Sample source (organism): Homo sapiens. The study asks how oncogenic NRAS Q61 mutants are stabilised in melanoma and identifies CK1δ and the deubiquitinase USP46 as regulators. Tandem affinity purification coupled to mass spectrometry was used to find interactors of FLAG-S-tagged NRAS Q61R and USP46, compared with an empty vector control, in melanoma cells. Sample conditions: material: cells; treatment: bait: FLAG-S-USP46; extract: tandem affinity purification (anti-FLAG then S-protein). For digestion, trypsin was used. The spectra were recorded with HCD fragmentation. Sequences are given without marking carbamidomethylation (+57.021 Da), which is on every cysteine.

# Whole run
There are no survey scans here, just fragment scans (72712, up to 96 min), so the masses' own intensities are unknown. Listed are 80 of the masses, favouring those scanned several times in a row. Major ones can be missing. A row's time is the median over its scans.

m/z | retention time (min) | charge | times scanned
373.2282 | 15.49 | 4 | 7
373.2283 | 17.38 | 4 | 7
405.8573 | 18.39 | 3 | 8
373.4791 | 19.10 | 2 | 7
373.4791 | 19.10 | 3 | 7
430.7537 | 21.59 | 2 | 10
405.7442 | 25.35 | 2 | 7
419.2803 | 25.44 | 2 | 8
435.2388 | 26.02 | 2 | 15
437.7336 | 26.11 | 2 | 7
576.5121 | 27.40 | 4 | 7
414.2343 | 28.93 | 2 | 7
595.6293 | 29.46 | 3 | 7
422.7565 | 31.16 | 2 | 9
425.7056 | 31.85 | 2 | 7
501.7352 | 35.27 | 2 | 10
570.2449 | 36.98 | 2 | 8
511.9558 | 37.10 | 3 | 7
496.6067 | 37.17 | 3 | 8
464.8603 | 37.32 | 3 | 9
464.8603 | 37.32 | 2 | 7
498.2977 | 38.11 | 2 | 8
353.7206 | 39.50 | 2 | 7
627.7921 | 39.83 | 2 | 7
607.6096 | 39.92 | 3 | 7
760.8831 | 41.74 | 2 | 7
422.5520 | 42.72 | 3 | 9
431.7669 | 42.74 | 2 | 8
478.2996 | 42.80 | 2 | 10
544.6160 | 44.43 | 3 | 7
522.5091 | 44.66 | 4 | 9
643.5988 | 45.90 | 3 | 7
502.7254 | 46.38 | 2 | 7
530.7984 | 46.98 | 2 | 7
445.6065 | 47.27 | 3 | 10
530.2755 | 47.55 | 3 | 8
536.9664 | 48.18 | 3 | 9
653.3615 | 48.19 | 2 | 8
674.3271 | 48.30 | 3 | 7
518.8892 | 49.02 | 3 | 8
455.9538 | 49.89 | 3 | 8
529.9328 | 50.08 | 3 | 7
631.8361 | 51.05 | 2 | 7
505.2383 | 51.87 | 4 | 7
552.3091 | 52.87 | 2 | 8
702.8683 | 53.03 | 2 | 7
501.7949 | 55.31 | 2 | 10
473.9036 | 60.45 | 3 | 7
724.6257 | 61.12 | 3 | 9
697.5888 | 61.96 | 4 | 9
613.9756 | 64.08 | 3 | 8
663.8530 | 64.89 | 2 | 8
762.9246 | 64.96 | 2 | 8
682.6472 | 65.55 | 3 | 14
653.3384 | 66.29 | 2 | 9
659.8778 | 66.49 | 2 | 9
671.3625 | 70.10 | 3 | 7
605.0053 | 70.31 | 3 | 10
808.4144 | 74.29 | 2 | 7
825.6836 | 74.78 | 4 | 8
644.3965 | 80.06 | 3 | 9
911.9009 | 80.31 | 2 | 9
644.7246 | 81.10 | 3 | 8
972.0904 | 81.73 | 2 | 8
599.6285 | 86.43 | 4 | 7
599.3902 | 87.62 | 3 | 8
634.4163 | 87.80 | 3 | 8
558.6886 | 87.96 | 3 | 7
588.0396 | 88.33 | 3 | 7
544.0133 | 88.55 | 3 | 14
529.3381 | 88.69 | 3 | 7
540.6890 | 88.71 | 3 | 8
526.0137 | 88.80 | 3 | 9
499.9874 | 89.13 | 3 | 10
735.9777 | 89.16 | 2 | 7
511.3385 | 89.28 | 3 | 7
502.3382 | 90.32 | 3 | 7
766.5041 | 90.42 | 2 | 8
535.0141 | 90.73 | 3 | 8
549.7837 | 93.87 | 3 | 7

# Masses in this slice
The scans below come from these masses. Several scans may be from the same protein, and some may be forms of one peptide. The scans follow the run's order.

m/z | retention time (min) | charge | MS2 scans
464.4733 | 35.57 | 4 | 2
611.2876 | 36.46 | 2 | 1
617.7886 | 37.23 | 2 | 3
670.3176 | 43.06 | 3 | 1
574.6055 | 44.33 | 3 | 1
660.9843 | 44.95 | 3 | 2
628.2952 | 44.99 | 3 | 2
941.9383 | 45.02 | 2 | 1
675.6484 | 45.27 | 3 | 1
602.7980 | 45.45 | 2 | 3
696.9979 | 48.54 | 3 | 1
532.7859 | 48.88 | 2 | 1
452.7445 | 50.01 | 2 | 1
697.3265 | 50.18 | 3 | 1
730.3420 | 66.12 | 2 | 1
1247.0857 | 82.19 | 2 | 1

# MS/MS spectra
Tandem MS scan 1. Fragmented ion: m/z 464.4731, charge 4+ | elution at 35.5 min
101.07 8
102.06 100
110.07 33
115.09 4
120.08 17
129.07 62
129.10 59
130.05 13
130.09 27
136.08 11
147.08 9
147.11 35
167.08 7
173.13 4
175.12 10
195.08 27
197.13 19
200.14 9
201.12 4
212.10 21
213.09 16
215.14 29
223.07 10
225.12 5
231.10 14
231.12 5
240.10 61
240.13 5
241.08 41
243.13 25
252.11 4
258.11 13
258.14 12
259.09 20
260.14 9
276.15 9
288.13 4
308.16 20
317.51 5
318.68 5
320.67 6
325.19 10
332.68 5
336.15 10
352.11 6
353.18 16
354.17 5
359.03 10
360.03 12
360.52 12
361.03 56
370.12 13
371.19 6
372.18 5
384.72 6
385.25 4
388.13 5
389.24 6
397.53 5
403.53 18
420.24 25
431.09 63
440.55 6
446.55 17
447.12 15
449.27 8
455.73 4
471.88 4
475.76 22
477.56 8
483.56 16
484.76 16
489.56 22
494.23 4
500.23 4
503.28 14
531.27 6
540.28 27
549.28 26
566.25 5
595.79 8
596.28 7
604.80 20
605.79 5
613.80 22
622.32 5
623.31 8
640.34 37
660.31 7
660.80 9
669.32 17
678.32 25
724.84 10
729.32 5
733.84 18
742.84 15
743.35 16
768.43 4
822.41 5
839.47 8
Likeliest peptide: EQLEEEEEAKHNLEK 0.99
From: Myosin-9 (MYH9, P35579)
Peak assignments: 147.11 y1, 276.15 y2, 389.24 y3, 503.28 y4, 640.34 y5, 320.67 y5++, 768.43 y6, 384.72 y6++, 839.47 y7, 420.24 y7++, 484.76 y8++, 549.28 y9++, 613.80 y10++, 678.32 y11++, 742.84 y12++, 258.11 b2, 371.19 b3, 500.23 b4, 129.10 y1-H2O, 130.09 y1-NH3, 258.14 y2-H2O, 622.32 y5-H2O, 623.31 y5-NH3, 475.76 y8-H2O++, 540.28 y9-H2O++, 604.80 y10-H2O++, 669.32 y11-H2O++, 733.84 y12-H2O++, 240.10 b2-H2O, 241.08 b2-NH3, 353.18 b3-H2O, 354.17 b3-NH3, 102.06 a1, 200.14 AK internal, 215.14 LE-CO internal, 225.12 LE-H2O internal, 231.10 EE-CO internal, 243.13 LE internal, 252.11 HN internal, 259.09 EE internal, 370.12 EEE-H2O internal, 372.18 LEE internal, 388.13 EEE internal, 494.23 HNLE internal, 101.07 immonium Q, 110.07 immonium H, 743.35 y12++ M+1

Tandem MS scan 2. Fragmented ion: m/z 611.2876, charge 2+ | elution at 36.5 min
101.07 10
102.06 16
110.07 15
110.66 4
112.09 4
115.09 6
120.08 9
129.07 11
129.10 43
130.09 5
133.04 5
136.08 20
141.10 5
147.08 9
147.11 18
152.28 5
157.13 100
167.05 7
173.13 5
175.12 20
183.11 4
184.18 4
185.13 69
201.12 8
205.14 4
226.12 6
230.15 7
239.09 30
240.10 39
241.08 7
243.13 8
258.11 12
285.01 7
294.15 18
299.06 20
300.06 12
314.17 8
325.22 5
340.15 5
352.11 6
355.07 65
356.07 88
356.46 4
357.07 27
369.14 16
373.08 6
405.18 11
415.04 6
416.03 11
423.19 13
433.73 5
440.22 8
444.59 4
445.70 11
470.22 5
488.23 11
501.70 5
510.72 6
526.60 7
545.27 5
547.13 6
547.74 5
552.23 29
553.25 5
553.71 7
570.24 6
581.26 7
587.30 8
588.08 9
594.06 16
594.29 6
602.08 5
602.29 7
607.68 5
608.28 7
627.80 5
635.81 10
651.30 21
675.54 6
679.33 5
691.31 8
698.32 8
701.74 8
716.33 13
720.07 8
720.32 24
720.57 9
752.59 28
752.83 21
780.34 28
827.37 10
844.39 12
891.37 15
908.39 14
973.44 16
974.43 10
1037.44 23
Likeliest peptide: ALEQQ[+0.9840]VEEM[+15.9949]K 0.99
From: Myosin-9 (MYH9, P35579)
Peak assignments: 147.11 y1, 294.15 y2, 423.19 y3, 552.23 y4, 651.30 y5, 780.34 y6, 908.39 y7, 1037.44 y8, 185.13 b2, 314.17 b3, 129.10 y1-H2O, 130.09 y1-NH3, 230.15 y2-CH4SO, 405.18 y3-H2O, 488.23 y4-CH4SO, 587.30 y5-CH4SO, 891.37 y7-NH3, 445.70 y7-H2O++, 973.44 y8-CH4SO, 510.72 y8-NH3++, 157.13 a2, 101.07 immonium Q, 102.06 immonium E

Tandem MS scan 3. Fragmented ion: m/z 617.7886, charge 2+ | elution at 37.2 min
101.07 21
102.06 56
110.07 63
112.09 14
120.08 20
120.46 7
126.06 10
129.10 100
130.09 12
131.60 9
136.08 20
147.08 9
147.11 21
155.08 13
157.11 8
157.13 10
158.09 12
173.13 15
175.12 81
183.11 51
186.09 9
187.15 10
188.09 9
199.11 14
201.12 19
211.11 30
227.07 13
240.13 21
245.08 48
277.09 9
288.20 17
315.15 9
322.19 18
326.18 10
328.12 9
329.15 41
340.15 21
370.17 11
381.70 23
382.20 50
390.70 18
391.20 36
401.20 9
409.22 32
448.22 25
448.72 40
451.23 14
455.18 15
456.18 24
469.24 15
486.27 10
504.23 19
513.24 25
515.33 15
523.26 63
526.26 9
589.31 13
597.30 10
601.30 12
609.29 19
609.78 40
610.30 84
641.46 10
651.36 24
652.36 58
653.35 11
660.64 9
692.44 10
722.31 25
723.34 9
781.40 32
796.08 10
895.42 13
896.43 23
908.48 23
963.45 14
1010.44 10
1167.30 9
Likeliest peptide: [-17.0265]-QVEDEKNSFR 0.99
From: Myosin-9 (MYH9, P35579)
Peak assignments: 175.12 y1, 322.19 y2, 409.22 y3, 523.26 y4, 651.36 y5, 326.18 y5++, 390.70 y6++, 895.42 y7, 448.22 y7++, 211.11 b2, 340.15 b3, 455.18 b4, 157.11 y1-H2O, 158.09 y1-NH3, 391.20 y3-H2O, 381.70 y6-H2O++, 504.23 y8-NH3++, 183.11 a2, 101.07 immonium Q, 102.06 immonium E, 112.09 immonium R-NH3, 120.08 immonium F

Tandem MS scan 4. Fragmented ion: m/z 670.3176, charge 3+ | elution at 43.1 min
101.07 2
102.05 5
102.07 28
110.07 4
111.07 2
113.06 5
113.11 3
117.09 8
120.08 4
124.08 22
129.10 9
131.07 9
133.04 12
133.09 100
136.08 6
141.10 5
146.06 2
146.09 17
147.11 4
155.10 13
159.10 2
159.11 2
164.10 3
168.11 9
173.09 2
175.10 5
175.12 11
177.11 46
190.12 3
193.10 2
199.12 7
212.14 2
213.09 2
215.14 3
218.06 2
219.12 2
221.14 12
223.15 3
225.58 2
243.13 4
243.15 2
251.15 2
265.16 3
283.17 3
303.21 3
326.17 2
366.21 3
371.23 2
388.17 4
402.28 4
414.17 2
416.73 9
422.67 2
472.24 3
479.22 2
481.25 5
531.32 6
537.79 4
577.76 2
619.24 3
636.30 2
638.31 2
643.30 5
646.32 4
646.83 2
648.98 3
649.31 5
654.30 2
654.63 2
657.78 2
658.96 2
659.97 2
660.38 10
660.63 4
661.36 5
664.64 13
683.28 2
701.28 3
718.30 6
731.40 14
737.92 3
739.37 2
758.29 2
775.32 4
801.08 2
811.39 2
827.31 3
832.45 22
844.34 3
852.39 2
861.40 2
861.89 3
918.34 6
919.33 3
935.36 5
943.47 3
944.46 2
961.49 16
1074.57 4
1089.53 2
Likeliest peptide: [+27.9949]-KMEDSVGCLETAEEVKR 0.60; else another sequence or form 0.40
From: Myosin-9 (MYH9, P35579), if the peptide is right
Peak assignments: 175.12 y1, 303.21 y2, 402.28 y3, 531.32 y4, 731.40 y6, 366.21 y6++, 832.45 y7, 416.73 y7++, 961.49 y8, 481.25 y8++, 1074.57 y9, 537.79 y9++, 646.32 y11++, 739.37 y13++, 861.40 y15++, 619.24 b5, 718.30 b6, 775.32 b7, 388.17 b7++, 935.36 b8, 943.47 y8-H2O, 944.46 y8-NH3, 472.24 y8-H2O++, 852.39 y15-H2O++, 701.28 b6-NH3, 758.29 b7-NH3, 918.34 b8-NH3, 129.10 a1, 664.64 p-NH3+++, 102.05 immonium E, 133.04 immonium C(cam), 861.89 y15++ M+1

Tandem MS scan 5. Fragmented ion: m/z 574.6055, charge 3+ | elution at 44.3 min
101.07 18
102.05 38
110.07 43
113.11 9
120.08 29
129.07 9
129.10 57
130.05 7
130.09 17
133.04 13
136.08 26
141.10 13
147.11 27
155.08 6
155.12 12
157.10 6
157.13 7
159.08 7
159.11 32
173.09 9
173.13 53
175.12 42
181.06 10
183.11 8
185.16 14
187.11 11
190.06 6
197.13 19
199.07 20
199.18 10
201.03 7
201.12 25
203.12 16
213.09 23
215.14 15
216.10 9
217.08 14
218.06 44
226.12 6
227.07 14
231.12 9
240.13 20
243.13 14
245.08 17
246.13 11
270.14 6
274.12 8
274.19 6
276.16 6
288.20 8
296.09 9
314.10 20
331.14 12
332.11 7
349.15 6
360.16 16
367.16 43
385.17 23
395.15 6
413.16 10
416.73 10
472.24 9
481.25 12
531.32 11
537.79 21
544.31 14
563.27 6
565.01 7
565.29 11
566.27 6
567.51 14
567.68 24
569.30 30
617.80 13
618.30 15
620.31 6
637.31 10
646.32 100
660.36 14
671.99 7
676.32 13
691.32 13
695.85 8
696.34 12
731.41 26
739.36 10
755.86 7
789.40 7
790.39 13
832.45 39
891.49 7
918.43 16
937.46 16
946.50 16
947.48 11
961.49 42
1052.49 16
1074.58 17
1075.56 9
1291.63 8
Likeliest peptide: EDSVGCLETAEEVKR 0.99
From: Myosin-9 (MYH9, P35579)
Peak assignments: 175.12 y1, 531.32 y4, 660.36 y5, 731.41 y6, 832.45 y7, 416.73 y7++, 961.49 y8, 481.25 y8++, 1074.58 y9, 537.79 y9++, 617.80 y10++, 1291.63 y11, 646.32 y11++, 695.85 y12++, 739.36 y13++, 245.08 b2, 332.11 b3, 472.24 y8-H2O++, 637.31 y11-H2O++, 227.07 b2-H2O, 314.10 b3-H2O, 413.16 b4-H2O, 102.05 a1, 217.08 a2, 331.14 GCL internal, 133.04 immonium C(cam), 618.30 y10++ M+1

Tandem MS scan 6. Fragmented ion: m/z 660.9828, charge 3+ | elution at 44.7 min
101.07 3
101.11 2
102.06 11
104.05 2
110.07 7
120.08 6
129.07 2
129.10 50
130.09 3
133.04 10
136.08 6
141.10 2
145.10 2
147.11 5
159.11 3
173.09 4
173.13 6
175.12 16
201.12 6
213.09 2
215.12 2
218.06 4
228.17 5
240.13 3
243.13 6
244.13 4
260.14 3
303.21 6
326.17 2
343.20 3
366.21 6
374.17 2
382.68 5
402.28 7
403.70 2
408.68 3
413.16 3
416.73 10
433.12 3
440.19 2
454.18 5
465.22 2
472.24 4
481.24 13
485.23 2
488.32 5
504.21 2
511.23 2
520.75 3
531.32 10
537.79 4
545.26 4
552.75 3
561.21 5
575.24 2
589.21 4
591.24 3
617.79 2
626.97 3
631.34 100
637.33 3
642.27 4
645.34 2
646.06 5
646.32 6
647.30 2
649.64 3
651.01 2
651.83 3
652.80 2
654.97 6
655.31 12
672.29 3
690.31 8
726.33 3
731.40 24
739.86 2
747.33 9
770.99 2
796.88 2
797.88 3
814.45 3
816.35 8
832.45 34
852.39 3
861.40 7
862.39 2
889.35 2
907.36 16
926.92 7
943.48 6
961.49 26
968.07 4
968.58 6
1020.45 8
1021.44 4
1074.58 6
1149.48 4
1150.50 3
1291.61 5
Against scan 5, the neutral mass is about 259.13 Da heavier. Shared peaks include scan 5's y7, y7++, y8, y8++, y9, y9++, y11 and y11++. Shifted by that mass: that scan's b2 to 504.21 (b4 here), b3 to 591.24 (b5 here).
Likeliest peptide: KMEDSVGCLETAEEVKR 0.99
From: Myosin-9 (MYH9, P35579)
Peak assignments: 175.12 y1, 303.21 y2, 402.28 y3, 531.32 y4, 731.40 y6, 366.21 y6++, 832.45 y7, 416.73 y7++, 961.49 y8, 481.24 y8++, 1074.58 y9, 537.79 y9++, 1291.61 y11, 646.32 y11++, 796.88 y14++, 861.40 y15++, 926.92 y16++, 260.14 b2, 504.21 b4, 591.24 b5, 690.31 b6, 747.33 b7, 374.17 b7++, 907.36 b8, 454.18 b8++, 1020.45 b9, 1149.48 b10, 575.24 b10++, 814.45 y7-H2O, 943.48 y8-H2O, 472.24 y8-H2O++, 852.39 y15-H2O++, 672.29 b6-H2O, 889.35 b8-H2O, 101.11 a1, 654.97 p-H2O+++, 655.31 p-NH3+++, 145.10 TA-CO internal, 173.09 TA internal, 218.06 GC internal, 228.17 VK internal, 243.13 LE internal, 244.13 SVG internal, 102.06 immonium E, 104.05 immonium M, 133.04 immonium C(cam)

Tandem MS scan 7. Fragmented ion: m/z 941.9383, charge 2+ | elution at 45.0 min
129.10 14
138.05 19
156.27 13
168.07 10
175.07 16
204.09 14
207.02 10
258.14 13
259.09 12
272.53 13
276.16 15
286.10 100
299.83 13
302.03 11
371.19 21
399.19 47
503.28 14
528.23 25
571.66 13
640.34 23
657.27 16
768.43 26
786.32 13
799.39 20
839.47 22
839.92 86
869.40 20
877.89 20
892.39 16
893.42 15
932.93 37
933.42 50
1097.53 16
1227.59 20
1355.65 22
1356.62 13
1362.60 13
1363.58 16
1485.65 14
Compared with scan 1, the neutral mass is about 28.00 Da heavier. Shared peaks include that scan's y2, y4, y5, y6 and y7. Shifted by that mass: that scan's b2 to 286.10, b3 to 399.19, b4 to 528.23.
Likeliest peptide: [+27.9949]-EQLEEEEEAKHNLEK 0.90
From: Myosin-9 (MYH9, P35579)
Peak assignments: 276.16 y2, 503.28 y4, 640.34 y5, 768.43 y6, 839.47 y7, 1355.65 y11, 799.39 y13++, 286.10 b2, 399.19 b3, 528.23 b4, 657.27 b5, 786.32 b6, 129.10 y1-H2O, 258.14 y2-H2O, 1362.60 b11-H2O, 1363.58 b11-NH3, 371.19 a3, 932.93 p-H2O++, 933.42 p-NH3++, 259.09 EE internal

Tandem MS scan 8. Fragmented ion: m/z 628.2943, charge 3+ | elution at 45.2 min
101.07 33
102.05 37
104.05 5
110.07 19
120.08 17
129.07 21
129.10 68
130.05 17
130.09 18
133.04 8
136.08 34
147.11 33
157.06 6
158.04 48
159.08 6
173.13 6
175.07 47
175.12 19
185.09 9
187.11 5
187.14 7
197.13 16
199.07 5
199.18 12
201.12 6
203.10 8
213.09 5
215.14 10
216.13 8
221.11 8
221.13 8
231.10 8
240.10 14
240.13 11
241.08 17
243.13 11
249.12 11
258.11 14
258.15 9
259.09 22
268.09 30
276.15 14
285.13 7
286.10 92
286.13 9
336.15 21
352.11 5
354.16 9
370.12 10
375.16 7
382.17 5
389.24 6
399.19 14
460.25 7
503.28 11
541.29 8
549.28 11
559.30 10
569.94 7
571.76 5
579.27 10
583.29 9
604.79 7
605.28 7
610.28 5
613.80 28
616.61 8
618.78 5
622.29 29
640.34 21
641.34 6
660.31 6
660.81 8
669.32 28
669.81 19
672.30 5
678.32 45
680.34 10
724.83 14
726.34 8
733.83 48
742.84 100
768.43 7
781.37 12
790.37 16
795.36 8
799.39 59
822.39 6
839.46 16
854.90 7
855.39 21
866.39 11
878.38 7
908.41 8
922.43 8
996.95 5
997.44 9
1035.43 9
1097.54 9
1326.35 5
Same neutral mass as scan 7, at another charge and at about the same time. Shared peaks include scan 7's b2, b3, y2, y4, y5, y6 and y13++.
Likeliest peptide: [+27.9949]-EQLEEEEEAKHNLEK 0.90
From: Myosin-9 (MYH9, P35579)
Peak assignments: 147.11 y1, 276.15 y2, 389.24 y3, 503.28 y4, 640.34 y5, 768.43 y6, 549.28 y9++, 613.80 y10++, 678.32 y11++, 742.84 y12++, 799.39 y13++, 158.04 b1, 286.10 b2, 399.19 b3, 129.10 y1-H2O, 130.09 y1-NH3, 258.15 y2-H2O, 604.79 y10-H2O++, 605.28 y10-NH3++, 669.32 y11-H2O++, 669.81 y11-NH3++, 733.83 y12-H2O++, 790.37 y13-H2O++, 854.90 y14-NH3++, 268.09 b2-H2O, 795.36 b13-H2O++, 130.05 a1, 258.11 a2, 622.29 p-H2O+++, 215.14 LE-CO internal, 231.10 EE-CO internal, 241.08 EE-H2O internal, 243.13 LE internal, 259.09 EE internal, 101.07 immonium Q, 102.05 immonium E, 110.07 immonium H

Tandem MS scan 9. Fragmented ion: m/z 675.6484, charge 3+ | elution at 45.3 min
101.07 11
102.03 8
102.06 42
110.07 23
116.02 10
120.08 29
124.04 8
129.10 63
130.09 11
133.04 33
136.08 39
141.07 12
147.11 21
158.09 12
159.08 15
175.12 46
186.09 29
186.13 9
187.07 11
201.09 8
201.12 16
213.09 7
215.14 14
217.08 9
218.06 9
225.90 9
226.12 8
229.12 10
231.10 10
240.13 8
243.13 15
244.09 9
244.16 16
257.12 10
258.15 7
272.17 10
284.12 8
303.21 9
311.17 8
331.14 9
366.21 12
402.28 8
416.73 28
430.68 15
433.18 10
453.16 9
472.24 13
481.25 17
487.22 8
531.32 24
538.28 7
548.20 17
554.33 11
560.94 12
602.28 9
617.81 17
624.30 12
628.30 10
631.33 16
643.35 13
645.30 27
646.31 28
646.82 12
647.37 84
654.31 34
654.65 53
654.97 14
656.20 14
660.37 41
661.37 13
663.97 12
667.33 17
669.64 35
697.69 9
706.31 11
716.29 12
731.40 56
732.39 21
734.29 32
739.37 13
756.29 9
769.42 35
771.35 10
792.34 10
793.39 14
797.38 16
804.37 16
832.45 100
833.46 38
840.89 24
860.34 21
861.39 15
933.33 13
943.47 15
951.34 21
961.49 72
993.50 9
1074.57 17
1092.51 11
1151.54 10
Against scan 6, the neutral mass is about 44.00 Da heavier. The peaks in common include that scan's y6++, y7, y7++, y8, y8++, y9, y11++ and y15++. Shifted by that mass: scan 6's b4 to 548.20, b6 to 734.29.
Likeliest peptide: [+27.9949]-KM[+15.9949]EDSVGCLETAEEVKR 0.55; else another sequence or form 0.45
From: Myosin-9 (MYH9, P35579), if the peptide is right
Peak assignments: 175.12 y1, 303.21 y2, 402.28 y3, 531.32 y4, 660.37 y5, 731.40 y6, 366.21 y6++, 832.45 y7, 416.73 y7++, 961.49 y8, 481.25 y8++, 1074.57 y9, 617.81 y10++, 646.31 y11++, 739.37 y13++, 861.39 y15++, 433.18 b3, 548.20 b4, 734.29 b6, 158.09 y1-NH3, 643.35 y5-NH3, 943.47 y8-H2O, 472.24 y8-H2O++, 240.13 b2-CH4SO, 716.29 b6-H2O, 129.10 a1, 706.31 a6, 654.31 p-CH4SO+++, 669.64 p-H2O+++, 331.14 GCL internal, 102.06 immonium E, 133.04 immonium C(cam), 654.65 p-CH4SO+++ M+1

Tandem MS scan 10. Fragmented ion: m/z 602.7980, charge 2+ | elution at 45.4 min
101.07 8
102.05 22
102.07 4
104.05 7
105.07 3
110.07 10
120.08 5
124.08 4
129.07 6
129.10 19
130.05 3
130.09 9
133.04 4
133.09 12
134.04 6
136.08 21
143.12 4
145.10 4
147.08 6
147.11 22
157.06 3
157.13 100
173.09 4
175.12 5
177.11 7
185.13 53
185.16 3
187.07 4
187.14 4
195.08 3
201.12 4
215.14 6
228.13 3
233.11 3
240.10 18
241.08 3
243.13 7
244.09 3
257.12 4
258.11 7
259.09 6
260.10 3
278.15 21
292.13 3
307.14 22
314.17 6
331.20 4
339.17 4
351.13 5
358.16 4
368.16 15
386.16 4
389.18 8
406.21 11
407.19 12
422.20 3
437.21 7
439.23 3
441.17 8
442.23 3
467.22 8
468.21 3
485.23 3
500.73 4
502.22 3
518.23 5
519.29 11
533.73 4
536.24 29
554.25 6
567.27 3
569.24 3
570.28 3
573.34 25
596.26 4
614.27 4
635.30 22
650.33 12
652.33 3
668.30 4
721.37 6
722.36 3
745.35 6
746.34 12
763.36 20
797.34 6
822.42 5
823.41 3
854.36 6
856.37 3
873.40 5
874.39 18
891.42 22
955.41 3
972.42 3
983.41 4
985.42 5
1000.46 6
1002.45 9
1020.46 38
Relative to scan 2, this peptide measures about 16.98 Da lighter. The peaks in common include scan 2's b2, b3 and y1. Moved by the same mass: scan 2's y6 to 763.36, y7 to 891.42, y8 to 1020.46.
Likeliest peptide: ALEQQVEEMK 0.99
From: Myosin-9 (MYH9, P35579)
Peak assignments: 147.11 y1, 278.15 y2, 407.19 y3, 536.24 y4, 635.30 y5, 763.36 y6, 891.42 y7, 1020.46 y8, 567.27 y9++, 185.13 b2, 314.17 b3, 442.23 b4, 570.28 b5, 129.10 y1-H2O, 130.09 y1-NH3, 389.18 y3-H2O, 518.23 y4-H2O, 745.35 y6-H2O, 746.34 y6-NH3, 873.40 y7-H2O, 874.39 y7-NH3, 437.21 y7-H2O++, 1002.45 y8-H2O, 502.22 y8-NH3++, 652.33 b6-NH3, 157.13 a2, 215.14 LE-CO internal, 228.13 QV internal, 240.10 EQ-H2O internal, 241.08 EE-H2O internal, 243.13 LE internal, 257.12 QQ internal, 258.11 EQ internal, 259.09 EE internal, 358.16 VEE internal, 368.16 EQQ-H2O internal, 386.16 EQQ internal, 485.23 EQQV internal, 101.07 immonium Q, 102.05 immonium E, 104.05 immonium M
Another precursor seems to contribute: SSEHINEGETAMLVCK (3+, m/z 602.28): 307.14 y2, 406.21 y3, 441.17 b4, 519.29 y4, 554.25 b5, 650.33 y5, 668.30 b6, 721.37 y6, 797.34 b7, 822.42 y7, 854.36 b8, 983.41 b9

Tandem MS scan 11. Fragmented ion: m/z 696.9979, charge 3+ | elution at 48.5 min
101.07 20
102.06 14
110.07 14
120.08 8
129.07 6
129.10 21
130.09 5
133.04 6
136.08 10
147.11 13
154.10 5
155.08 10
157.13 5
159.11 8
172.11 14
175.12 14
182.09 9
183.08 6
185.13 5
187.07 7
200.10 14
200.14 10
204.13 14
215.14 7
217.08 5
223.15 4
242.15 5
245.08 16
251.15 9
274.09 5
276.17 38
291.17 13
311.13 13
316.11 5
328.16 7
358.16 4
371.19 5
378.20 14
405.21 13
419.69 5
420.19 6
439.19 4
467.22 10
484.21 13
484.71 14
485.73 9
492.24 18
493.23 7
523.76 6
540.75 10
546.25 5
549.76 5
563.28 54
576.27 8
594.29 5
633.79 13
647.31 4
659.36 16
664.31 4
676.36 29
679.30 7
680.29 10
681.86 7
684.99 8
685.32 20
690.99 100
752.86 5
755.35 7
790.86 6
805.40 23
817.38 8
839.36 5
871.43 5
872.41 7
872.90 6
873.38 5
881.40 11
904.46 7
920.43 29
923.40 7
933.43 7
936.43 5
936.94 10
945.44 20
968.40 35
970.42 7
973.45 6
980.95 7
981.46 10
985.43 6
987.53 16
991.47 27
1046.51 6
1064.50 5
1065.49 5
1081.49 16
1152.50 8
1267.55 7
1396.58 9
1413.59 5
Likeliest peptide: QAQQERDELADEIANSSGK 0.99
From: Myosin-9 (MYH9, P35579)
Peak assignments: 147.11 y1, 204.13 y2, 291.17 y3, 378.20 y4, 492.24 y5, 563.28 y6, 676.36 y7, 805.40 y8, 920.43 y9, 991.47 y10, 752.86 y14++, 817.38 y15++, 881.40 y16++, 945.44 y17++, 980.95 y18++, 200.10 b2, 328.16 b3, 371.19 b6++, 985.43 b8, 493.23 b8++, 549.76 b9++, 129.10 y1-H2O, 130.09 y1-NH3, 546.25 y6-NH3, 973.45 y10-H2O, 872.41 y16-H2O++, 872.90 y16-NH3++, 936.43 y17-H2O++, 936.94 y17-NH3++, 182.09 b2-H2O, 183.08 b2-NH3, 311.13 b3-NH3, 439.19 b4-NH3, 839.36 b7-NH3, 419.69 b7-H2O++, 420.19 b7-NH3++, 968.40 b8-NH3, 484.21 b8-H2O++, 484.71 b8-NH3++, 1081.49 b9-NH3, 540.75 b9-H2O++, 576.27 b10-H2O++, 1267.55 b11-NH3, 633.79 b11-H2O++, 1396.58 b12-NH3, 755.35 b13-NH3++, 790.86 b14-NH3++, 101.07 a1, 172.11 a2, 690.99 p-H2O+++, 157.13 LA-CO internal, 185.13 LA internal, 187.07 AD internal, 217.08 DE-CO internal, 245.08 DE internal, 316.11 ADE internal, 102.06 immonium E

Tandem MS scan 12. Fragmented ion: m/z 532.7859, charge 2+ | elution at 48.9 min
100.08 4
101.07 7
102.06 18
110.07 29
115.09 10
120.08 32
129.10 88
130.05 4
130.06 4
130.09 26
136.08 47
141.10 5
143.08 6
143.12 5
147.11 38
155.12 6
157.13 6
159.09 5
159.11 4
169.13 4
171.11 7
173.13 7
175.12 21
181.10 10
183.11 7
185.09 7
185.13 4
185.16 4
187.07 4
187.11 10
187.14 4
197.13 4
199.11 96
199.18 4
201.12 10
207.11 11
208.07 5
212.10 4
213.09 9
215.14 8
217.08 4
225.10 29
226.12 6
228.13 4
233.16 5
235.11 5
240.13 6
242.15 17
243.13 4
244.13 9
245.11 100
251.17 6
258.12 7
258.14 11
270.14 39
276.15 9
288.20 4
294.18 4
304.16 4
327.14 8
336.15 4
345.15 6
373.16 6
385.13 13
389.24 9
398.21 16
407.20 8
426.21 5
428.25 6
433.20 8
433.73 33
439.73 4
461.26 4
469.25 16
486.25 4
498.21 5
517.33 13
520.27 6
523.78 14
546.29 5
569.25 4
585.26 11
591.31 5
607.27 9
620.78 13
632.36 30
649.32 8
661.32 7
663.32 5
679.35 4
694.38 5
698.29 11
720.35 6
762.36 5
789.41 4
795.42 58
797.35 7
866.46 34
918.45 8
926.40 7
Likeliest peptide: [+27.9949]-VAAYDKLEK 0.85; else another sequence or form 0.15
From: Myosin-9 (MYH9, P35579)
Peak assignments: 147.11 y1, 276.15 y2, 389.24 y3, 517.33 y4, 632.36 y5, 795.42 y6, 398.21 y6++, 866.46 y7, 433.73 y7++, 469.25 y8++, 199.11 b2, 270.14 b3, 433.20 b4, 789.41 b7, 918.45 b8, 129.10 y1-H2O, 130.09 y1-NH3, 258.14 y2-H2O, 181.10 b2-H2O, 100.08 a1, 171.11 a2, 242.15 a3, 523.78 p-H2O++, 115.09 AA-CO internal, 143.08 AA internal, 207.11 AY-CO internal, 215.14 LE-CO internal, 235.11 AY internal, 243.13 LE internal, 244.13 DK internal, 486.25 DKLE internal, 520.27 YDKL internal, 102.06 immonium E, 136.08 immonium Y

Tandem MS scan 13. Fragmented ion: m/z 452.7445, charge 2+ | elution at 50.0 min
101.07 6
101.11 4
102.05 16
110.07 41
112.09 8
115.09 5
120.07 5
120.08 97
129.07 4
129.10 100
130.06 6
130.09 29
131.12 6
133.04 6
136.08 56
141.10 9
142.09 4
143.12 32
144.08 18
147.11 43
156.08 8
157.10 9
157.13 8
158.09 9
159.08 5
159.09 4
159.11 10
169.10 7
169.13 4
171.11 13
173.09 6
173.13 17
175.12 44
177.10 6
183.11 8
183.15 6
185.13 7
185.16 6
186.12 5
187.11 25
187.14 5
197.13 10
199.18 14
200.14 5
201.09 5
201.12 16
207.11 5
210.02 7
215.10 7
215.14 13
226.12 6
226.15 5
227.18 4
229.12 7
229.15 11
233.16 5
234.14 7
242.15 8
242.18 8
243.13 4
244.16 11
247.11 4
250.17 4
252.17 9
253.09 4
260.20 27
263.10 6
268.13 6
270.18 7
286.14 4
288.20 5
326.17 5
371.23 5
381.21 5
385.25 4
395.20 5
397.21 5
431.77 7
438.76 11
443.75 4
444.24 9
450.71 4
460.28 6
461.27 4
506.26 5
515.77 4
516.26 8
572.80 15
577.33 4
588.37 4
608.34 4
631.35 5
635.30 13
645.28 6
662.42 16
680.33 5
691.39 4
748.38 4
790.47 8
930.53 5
Likeliest peptide: [+27.9949]-KLEMDLK 0.70; else K[+27.9949]LEMDLK 0.20
Too few site-determining ions to place the modification firmly.
From: Myosin-9 (MYH9, P35579)
Peak assignments under the best match: 147.11 y1, 260.20 y2, 506.26 y4, 635.30 y5, 748.38 y6, 157.10 b1, 270.18 b2, 645.28 b5, 130.09 y1-NH3, 252.17 b2-H2O, 381.21 b3-H2O, 129.10 a1, 242.18 a2, 371.23 a3, 101.11 immonium K, 102.05 immonium E

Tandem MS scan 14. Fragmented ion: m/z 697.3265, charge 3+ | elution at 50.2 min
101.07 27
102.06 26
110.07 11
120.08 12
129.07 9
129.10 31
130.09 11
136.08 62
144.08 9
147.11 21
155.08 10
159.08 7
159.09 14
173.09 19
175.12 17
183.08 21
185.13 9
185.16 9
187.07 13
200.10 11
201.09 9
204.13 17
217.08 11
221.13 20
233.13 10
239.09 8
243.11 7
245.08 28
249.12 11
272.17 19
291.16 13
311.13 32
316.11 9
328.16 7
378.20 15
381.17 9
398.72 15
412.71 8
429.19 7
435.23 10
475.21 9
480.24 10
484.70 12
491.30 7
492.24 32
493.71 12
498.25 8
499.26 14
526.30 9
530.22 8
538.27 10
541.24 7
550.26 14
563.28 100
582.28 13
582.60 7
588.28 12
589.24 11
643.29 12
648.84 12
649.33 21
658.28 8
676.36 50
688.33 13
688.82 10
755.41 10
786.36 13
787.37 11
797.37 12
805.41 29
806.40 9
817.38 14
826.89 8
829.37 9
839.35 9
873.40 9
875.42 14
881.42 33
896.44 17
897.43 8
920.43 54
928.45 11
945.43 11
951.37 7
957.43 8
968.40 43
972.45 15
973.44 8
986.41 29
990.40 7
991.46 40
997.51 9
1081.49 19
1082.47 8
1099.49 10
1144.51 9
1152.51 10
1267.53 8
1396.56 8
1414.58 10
Against scan 11, the neutral mass is about 0.99 Da heavier. Shared peaks include scan 11's y6, y7, y8, y9, y10, y15++, y16++ and y17++. Moved by the same mass, divided by the ion's charge: scan 11's b2 to 201.09, b8 to 986.41, b8++ to 493.71, b9++ to 550.26.
Likeliest peptide: Q[+0.9840]AQQERDELADEIANSSGK 0.85; else QAQQ[+0.9840]ERDELADEIANSSGK 0.05
Too few site-determining ions to place the modification firmly.
From: Myosin-9 (MYH9, P35579)
Peak assignments under the best match: 147.11 y1, 204.13 y2, 291.16 y3, 378.20 y4, 492.24 y5, 563.28 y6, 676.36 y7, 805.41 y8, 920.43 y9, 991.46 y10, 817.38 y15++, 881.42 y16++, 945.43 y17++, 201.09 b2, 429.19 b7++, 986.41 b8, 493.71 b8++, 1099.49 b9, 550.26 b9++, 643.29 b11++, 972.45 b18++, 129.10 y1-H2O, 130.09 y1-NH3, 475.21 y5-NH3, 183.08 b2-H2O, 311.13 b3-H2O, 839.35 b7-H2O, 968.40 b8-H2O, 484.70 b8-H2O++, 1081.49 b9-H2O, 1082.47 b9-NH3, 541.24 b9-H2O++, 1152.51 b10-H2O, 1267.53 b11-H2O, 102.06 a1, 173.09 a2, 159.08 AD-CO internal, 185.13 LA internal, 187.07 AD internal, 200.10 AQ internal, 217.08 DE-CO internal, 245.08 DE internal, 316.11 ADE internal, 328.16 AQQ internal, 530.22 ERDE internal, 101.07 immonium Q

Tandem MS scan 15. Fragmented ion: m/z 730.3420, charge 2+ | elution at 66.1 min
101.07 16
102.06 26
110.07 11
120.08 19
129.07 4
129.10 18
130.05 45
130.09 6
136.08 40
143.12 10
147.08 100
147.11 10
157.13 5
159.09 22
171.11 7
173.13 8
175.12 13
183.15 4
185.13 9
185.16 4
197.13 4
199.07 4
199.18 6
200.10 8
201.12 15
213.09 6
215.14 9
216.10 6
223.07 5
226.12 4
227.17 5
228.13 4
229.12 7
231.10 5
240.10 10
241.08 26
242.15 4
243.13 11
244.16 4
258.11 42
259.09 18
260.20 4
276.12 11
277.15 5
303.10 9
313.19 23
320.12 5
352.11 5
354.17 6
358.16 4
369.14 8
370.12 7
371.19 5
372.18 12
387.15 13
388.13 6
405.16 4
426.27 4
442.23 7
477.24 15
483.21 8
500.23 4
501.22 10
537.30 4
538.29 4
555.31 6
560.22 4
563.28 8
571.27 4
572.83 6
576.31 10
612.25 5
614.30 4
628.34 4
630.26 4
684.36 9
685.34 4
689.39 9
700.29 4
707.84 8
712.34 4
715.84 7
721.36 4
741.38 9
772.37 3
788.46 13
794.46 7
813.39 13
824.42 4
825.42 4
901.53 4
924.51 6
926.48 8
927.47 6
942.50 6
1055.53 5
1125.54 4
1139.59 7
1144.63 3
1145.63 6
Likeliest peptide: IAQLEEELEEEQ 0.99
From: Myosin-9 (MYH9, P35579) (or a close relative)
Peak assignments: 147.08 y1, 276.12 y2, 405.16 y3, 185.13 b2, 313.19 b3, 426.27 b4, 555.31 b5, 684.36 b6, 813.39 b7, 926.48 b8, 1055.53 b9, 129.07 y1-H2O, 130.05 y1-NH3, 258.11 y2-H2O, 259.09 y2-NH3, 387.15 y3-H2O, 388.13 y3-NH3, 630.26 y5-NH3, 537.30 b5-H2O, 538.29 b5-NH3, 157.13 a2, 354.17 LEE-H2O internal, 371.19 QLE internal, 372.18 LEE internal, 442.23 AQLE internal, 500.23 QLEE internal, 501.22 LEEE internal, 101.07 immonium Q, 102.06 immonium E

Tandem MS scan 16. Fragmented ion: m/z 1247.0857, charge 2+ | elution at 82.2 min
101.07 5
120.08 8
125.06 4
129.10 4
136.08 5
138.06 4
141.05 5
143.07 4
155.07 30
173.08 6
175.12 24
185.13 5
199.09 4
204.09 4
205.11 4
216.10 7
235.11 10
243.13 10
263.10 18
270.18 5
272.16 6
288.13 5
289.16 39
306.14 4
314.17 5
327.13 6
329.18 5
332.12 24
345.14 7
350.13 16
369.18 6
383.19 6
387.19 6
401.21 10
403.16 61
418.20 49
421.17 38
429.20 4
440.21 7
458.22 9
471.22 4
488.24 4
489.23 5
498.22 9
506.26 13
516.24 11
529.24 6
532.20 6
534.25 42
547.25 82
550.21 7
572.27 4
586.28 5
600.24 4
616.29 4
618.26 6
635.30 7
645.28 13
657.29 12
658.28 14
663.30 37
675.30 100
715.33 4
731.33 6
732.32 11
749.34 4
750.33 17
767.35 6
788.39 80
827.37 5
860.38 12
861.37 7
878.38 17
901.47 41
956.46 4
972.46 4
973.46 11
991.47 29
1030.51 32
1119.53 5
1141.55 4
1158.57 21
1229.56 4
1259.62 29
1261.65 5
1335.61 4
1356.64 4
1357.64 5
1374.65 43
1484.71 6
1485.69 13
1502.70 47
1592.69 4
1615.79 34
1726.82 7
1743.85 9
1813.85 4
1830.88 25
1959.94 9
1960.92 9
Likeliest peptide: DFSALESQLQDTQELLQEENR 0.99
From: Myosin-9 (MYH9, P35579)
Peak assignments: 175.12 y1, 289.16 y2, 418.20 y3, 547.25 y4, 675.30 y5, 788.39 y6, 901.47 y7, 1030.51 y8, 1158.57 y9, 1259.62 y10, 1374.65 y11, 1502.70 y12, 1615.79 y13, 1743.85 y14, 1830.88 y15, 263.10 b2, 350.13 b3, 421.17 b4, 534.25 b5, 663.30 b6, 750.33 b7, 878.38 b8, 991.47 b9, 1119.53 b10, 1335.61 b12, 1592.69 b14, 657.29 y5-H2O, 658.28 y5-NH3, 1141.55 y9-NH3, 1356.64 y11-H2O, 1484.71 y12-H2O, 1485.69 y12-NH3, 1726.82 y14-NH3, 1813.85 y15-NH3, 332.12 b3-H2O, 403.16 b4-H2O, 645.28 b6-H2O, 732.32 b7-H2O, 860.38 b8-H2O, 973.46 b9-H2O, 235.11 a2, 506.26 a5, 635.30 a6, 185.13 AL internal, 216.10 SQ internal, 243.13 LE internal, 272.16 SAL internal, 288.13 FSA-H2O internal, 306.14 FSA internal, 314.17 ALE internal, 327.13 ESQ-H2O internal, 329.18 SQL internal, 345.14 ESQ internal, 458.22 LESQ internal, 101.07 immonium Q, 120.08 immonium F, 1357.64 y11-H2O M+1

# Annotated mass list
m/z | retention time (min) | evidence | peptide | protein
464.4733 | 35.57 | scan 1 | EQLEEEEEAKHNLEK | MYH9
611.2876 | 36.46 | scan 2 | ALEQQ[+0.9840]VEEM[+15.9949]K | MYH9
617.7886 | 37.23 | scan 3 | [-17.0265]-QVEDEKNSFR | MYH9
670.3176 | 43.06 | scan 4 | [+27.9949]-KMEDSVGCLETAEEVKR (uncertain) | MYH9, if the peptide is right
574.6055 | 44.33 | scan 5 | EDSVGCLETAEEVKR | MYH9
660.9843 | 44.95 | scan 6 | KMEDSVGCLETAEEVKR | MYH9
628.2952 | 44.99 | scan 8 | [+27.9949]-EQLEEEEEAKHNLEK | MYH9
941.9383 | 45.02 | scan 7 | [+27.9949]-EQLEEEEEAKHNLEK | MYH9
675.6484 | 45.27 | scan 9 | [+27.9949]-KM[+15.9949]EDSVGCLETAEEVKR (uncertain) | MYH9, if the peptide is right
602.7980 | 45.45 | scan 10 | ALEQQVEEMK | MYH9
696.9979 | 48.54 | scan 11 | QAQQERDELADEIANSSGK | MYH9
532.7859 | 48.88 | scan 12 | [+27.9949]-VAAYDKLEK | MYH9
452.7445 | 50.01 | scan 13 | [+27.9949]-KLEMDLK (site uncertain) | MYH9
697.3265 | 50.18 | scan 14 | Q[+0.9840]AQQERDELADEIANSSGK (site uncertain) | MYH9
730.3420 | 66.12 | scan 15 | IAQLEEELEEEQ | MYH9 (or a close relative)
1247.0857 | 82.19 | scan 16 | DFSALESQLQDTQELLQEENR | MYH9

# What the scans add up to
- Scans 1, 2, 3, 5, 6, 7, 8, 10, 11, 12, 13, 14, 15 and 16: 10 peptides of Myosin-9 (MYH9, P35579). These scans cover residues 1302-1322, 1333-1357, 1372-1388, 1405-1413, 1529-1538, 1614-1620, 1698-1716 and 1731-1742 of its 1960 residues. 1 of the peptides could also come from a close relative. Scans 4 and 9 may belong here too.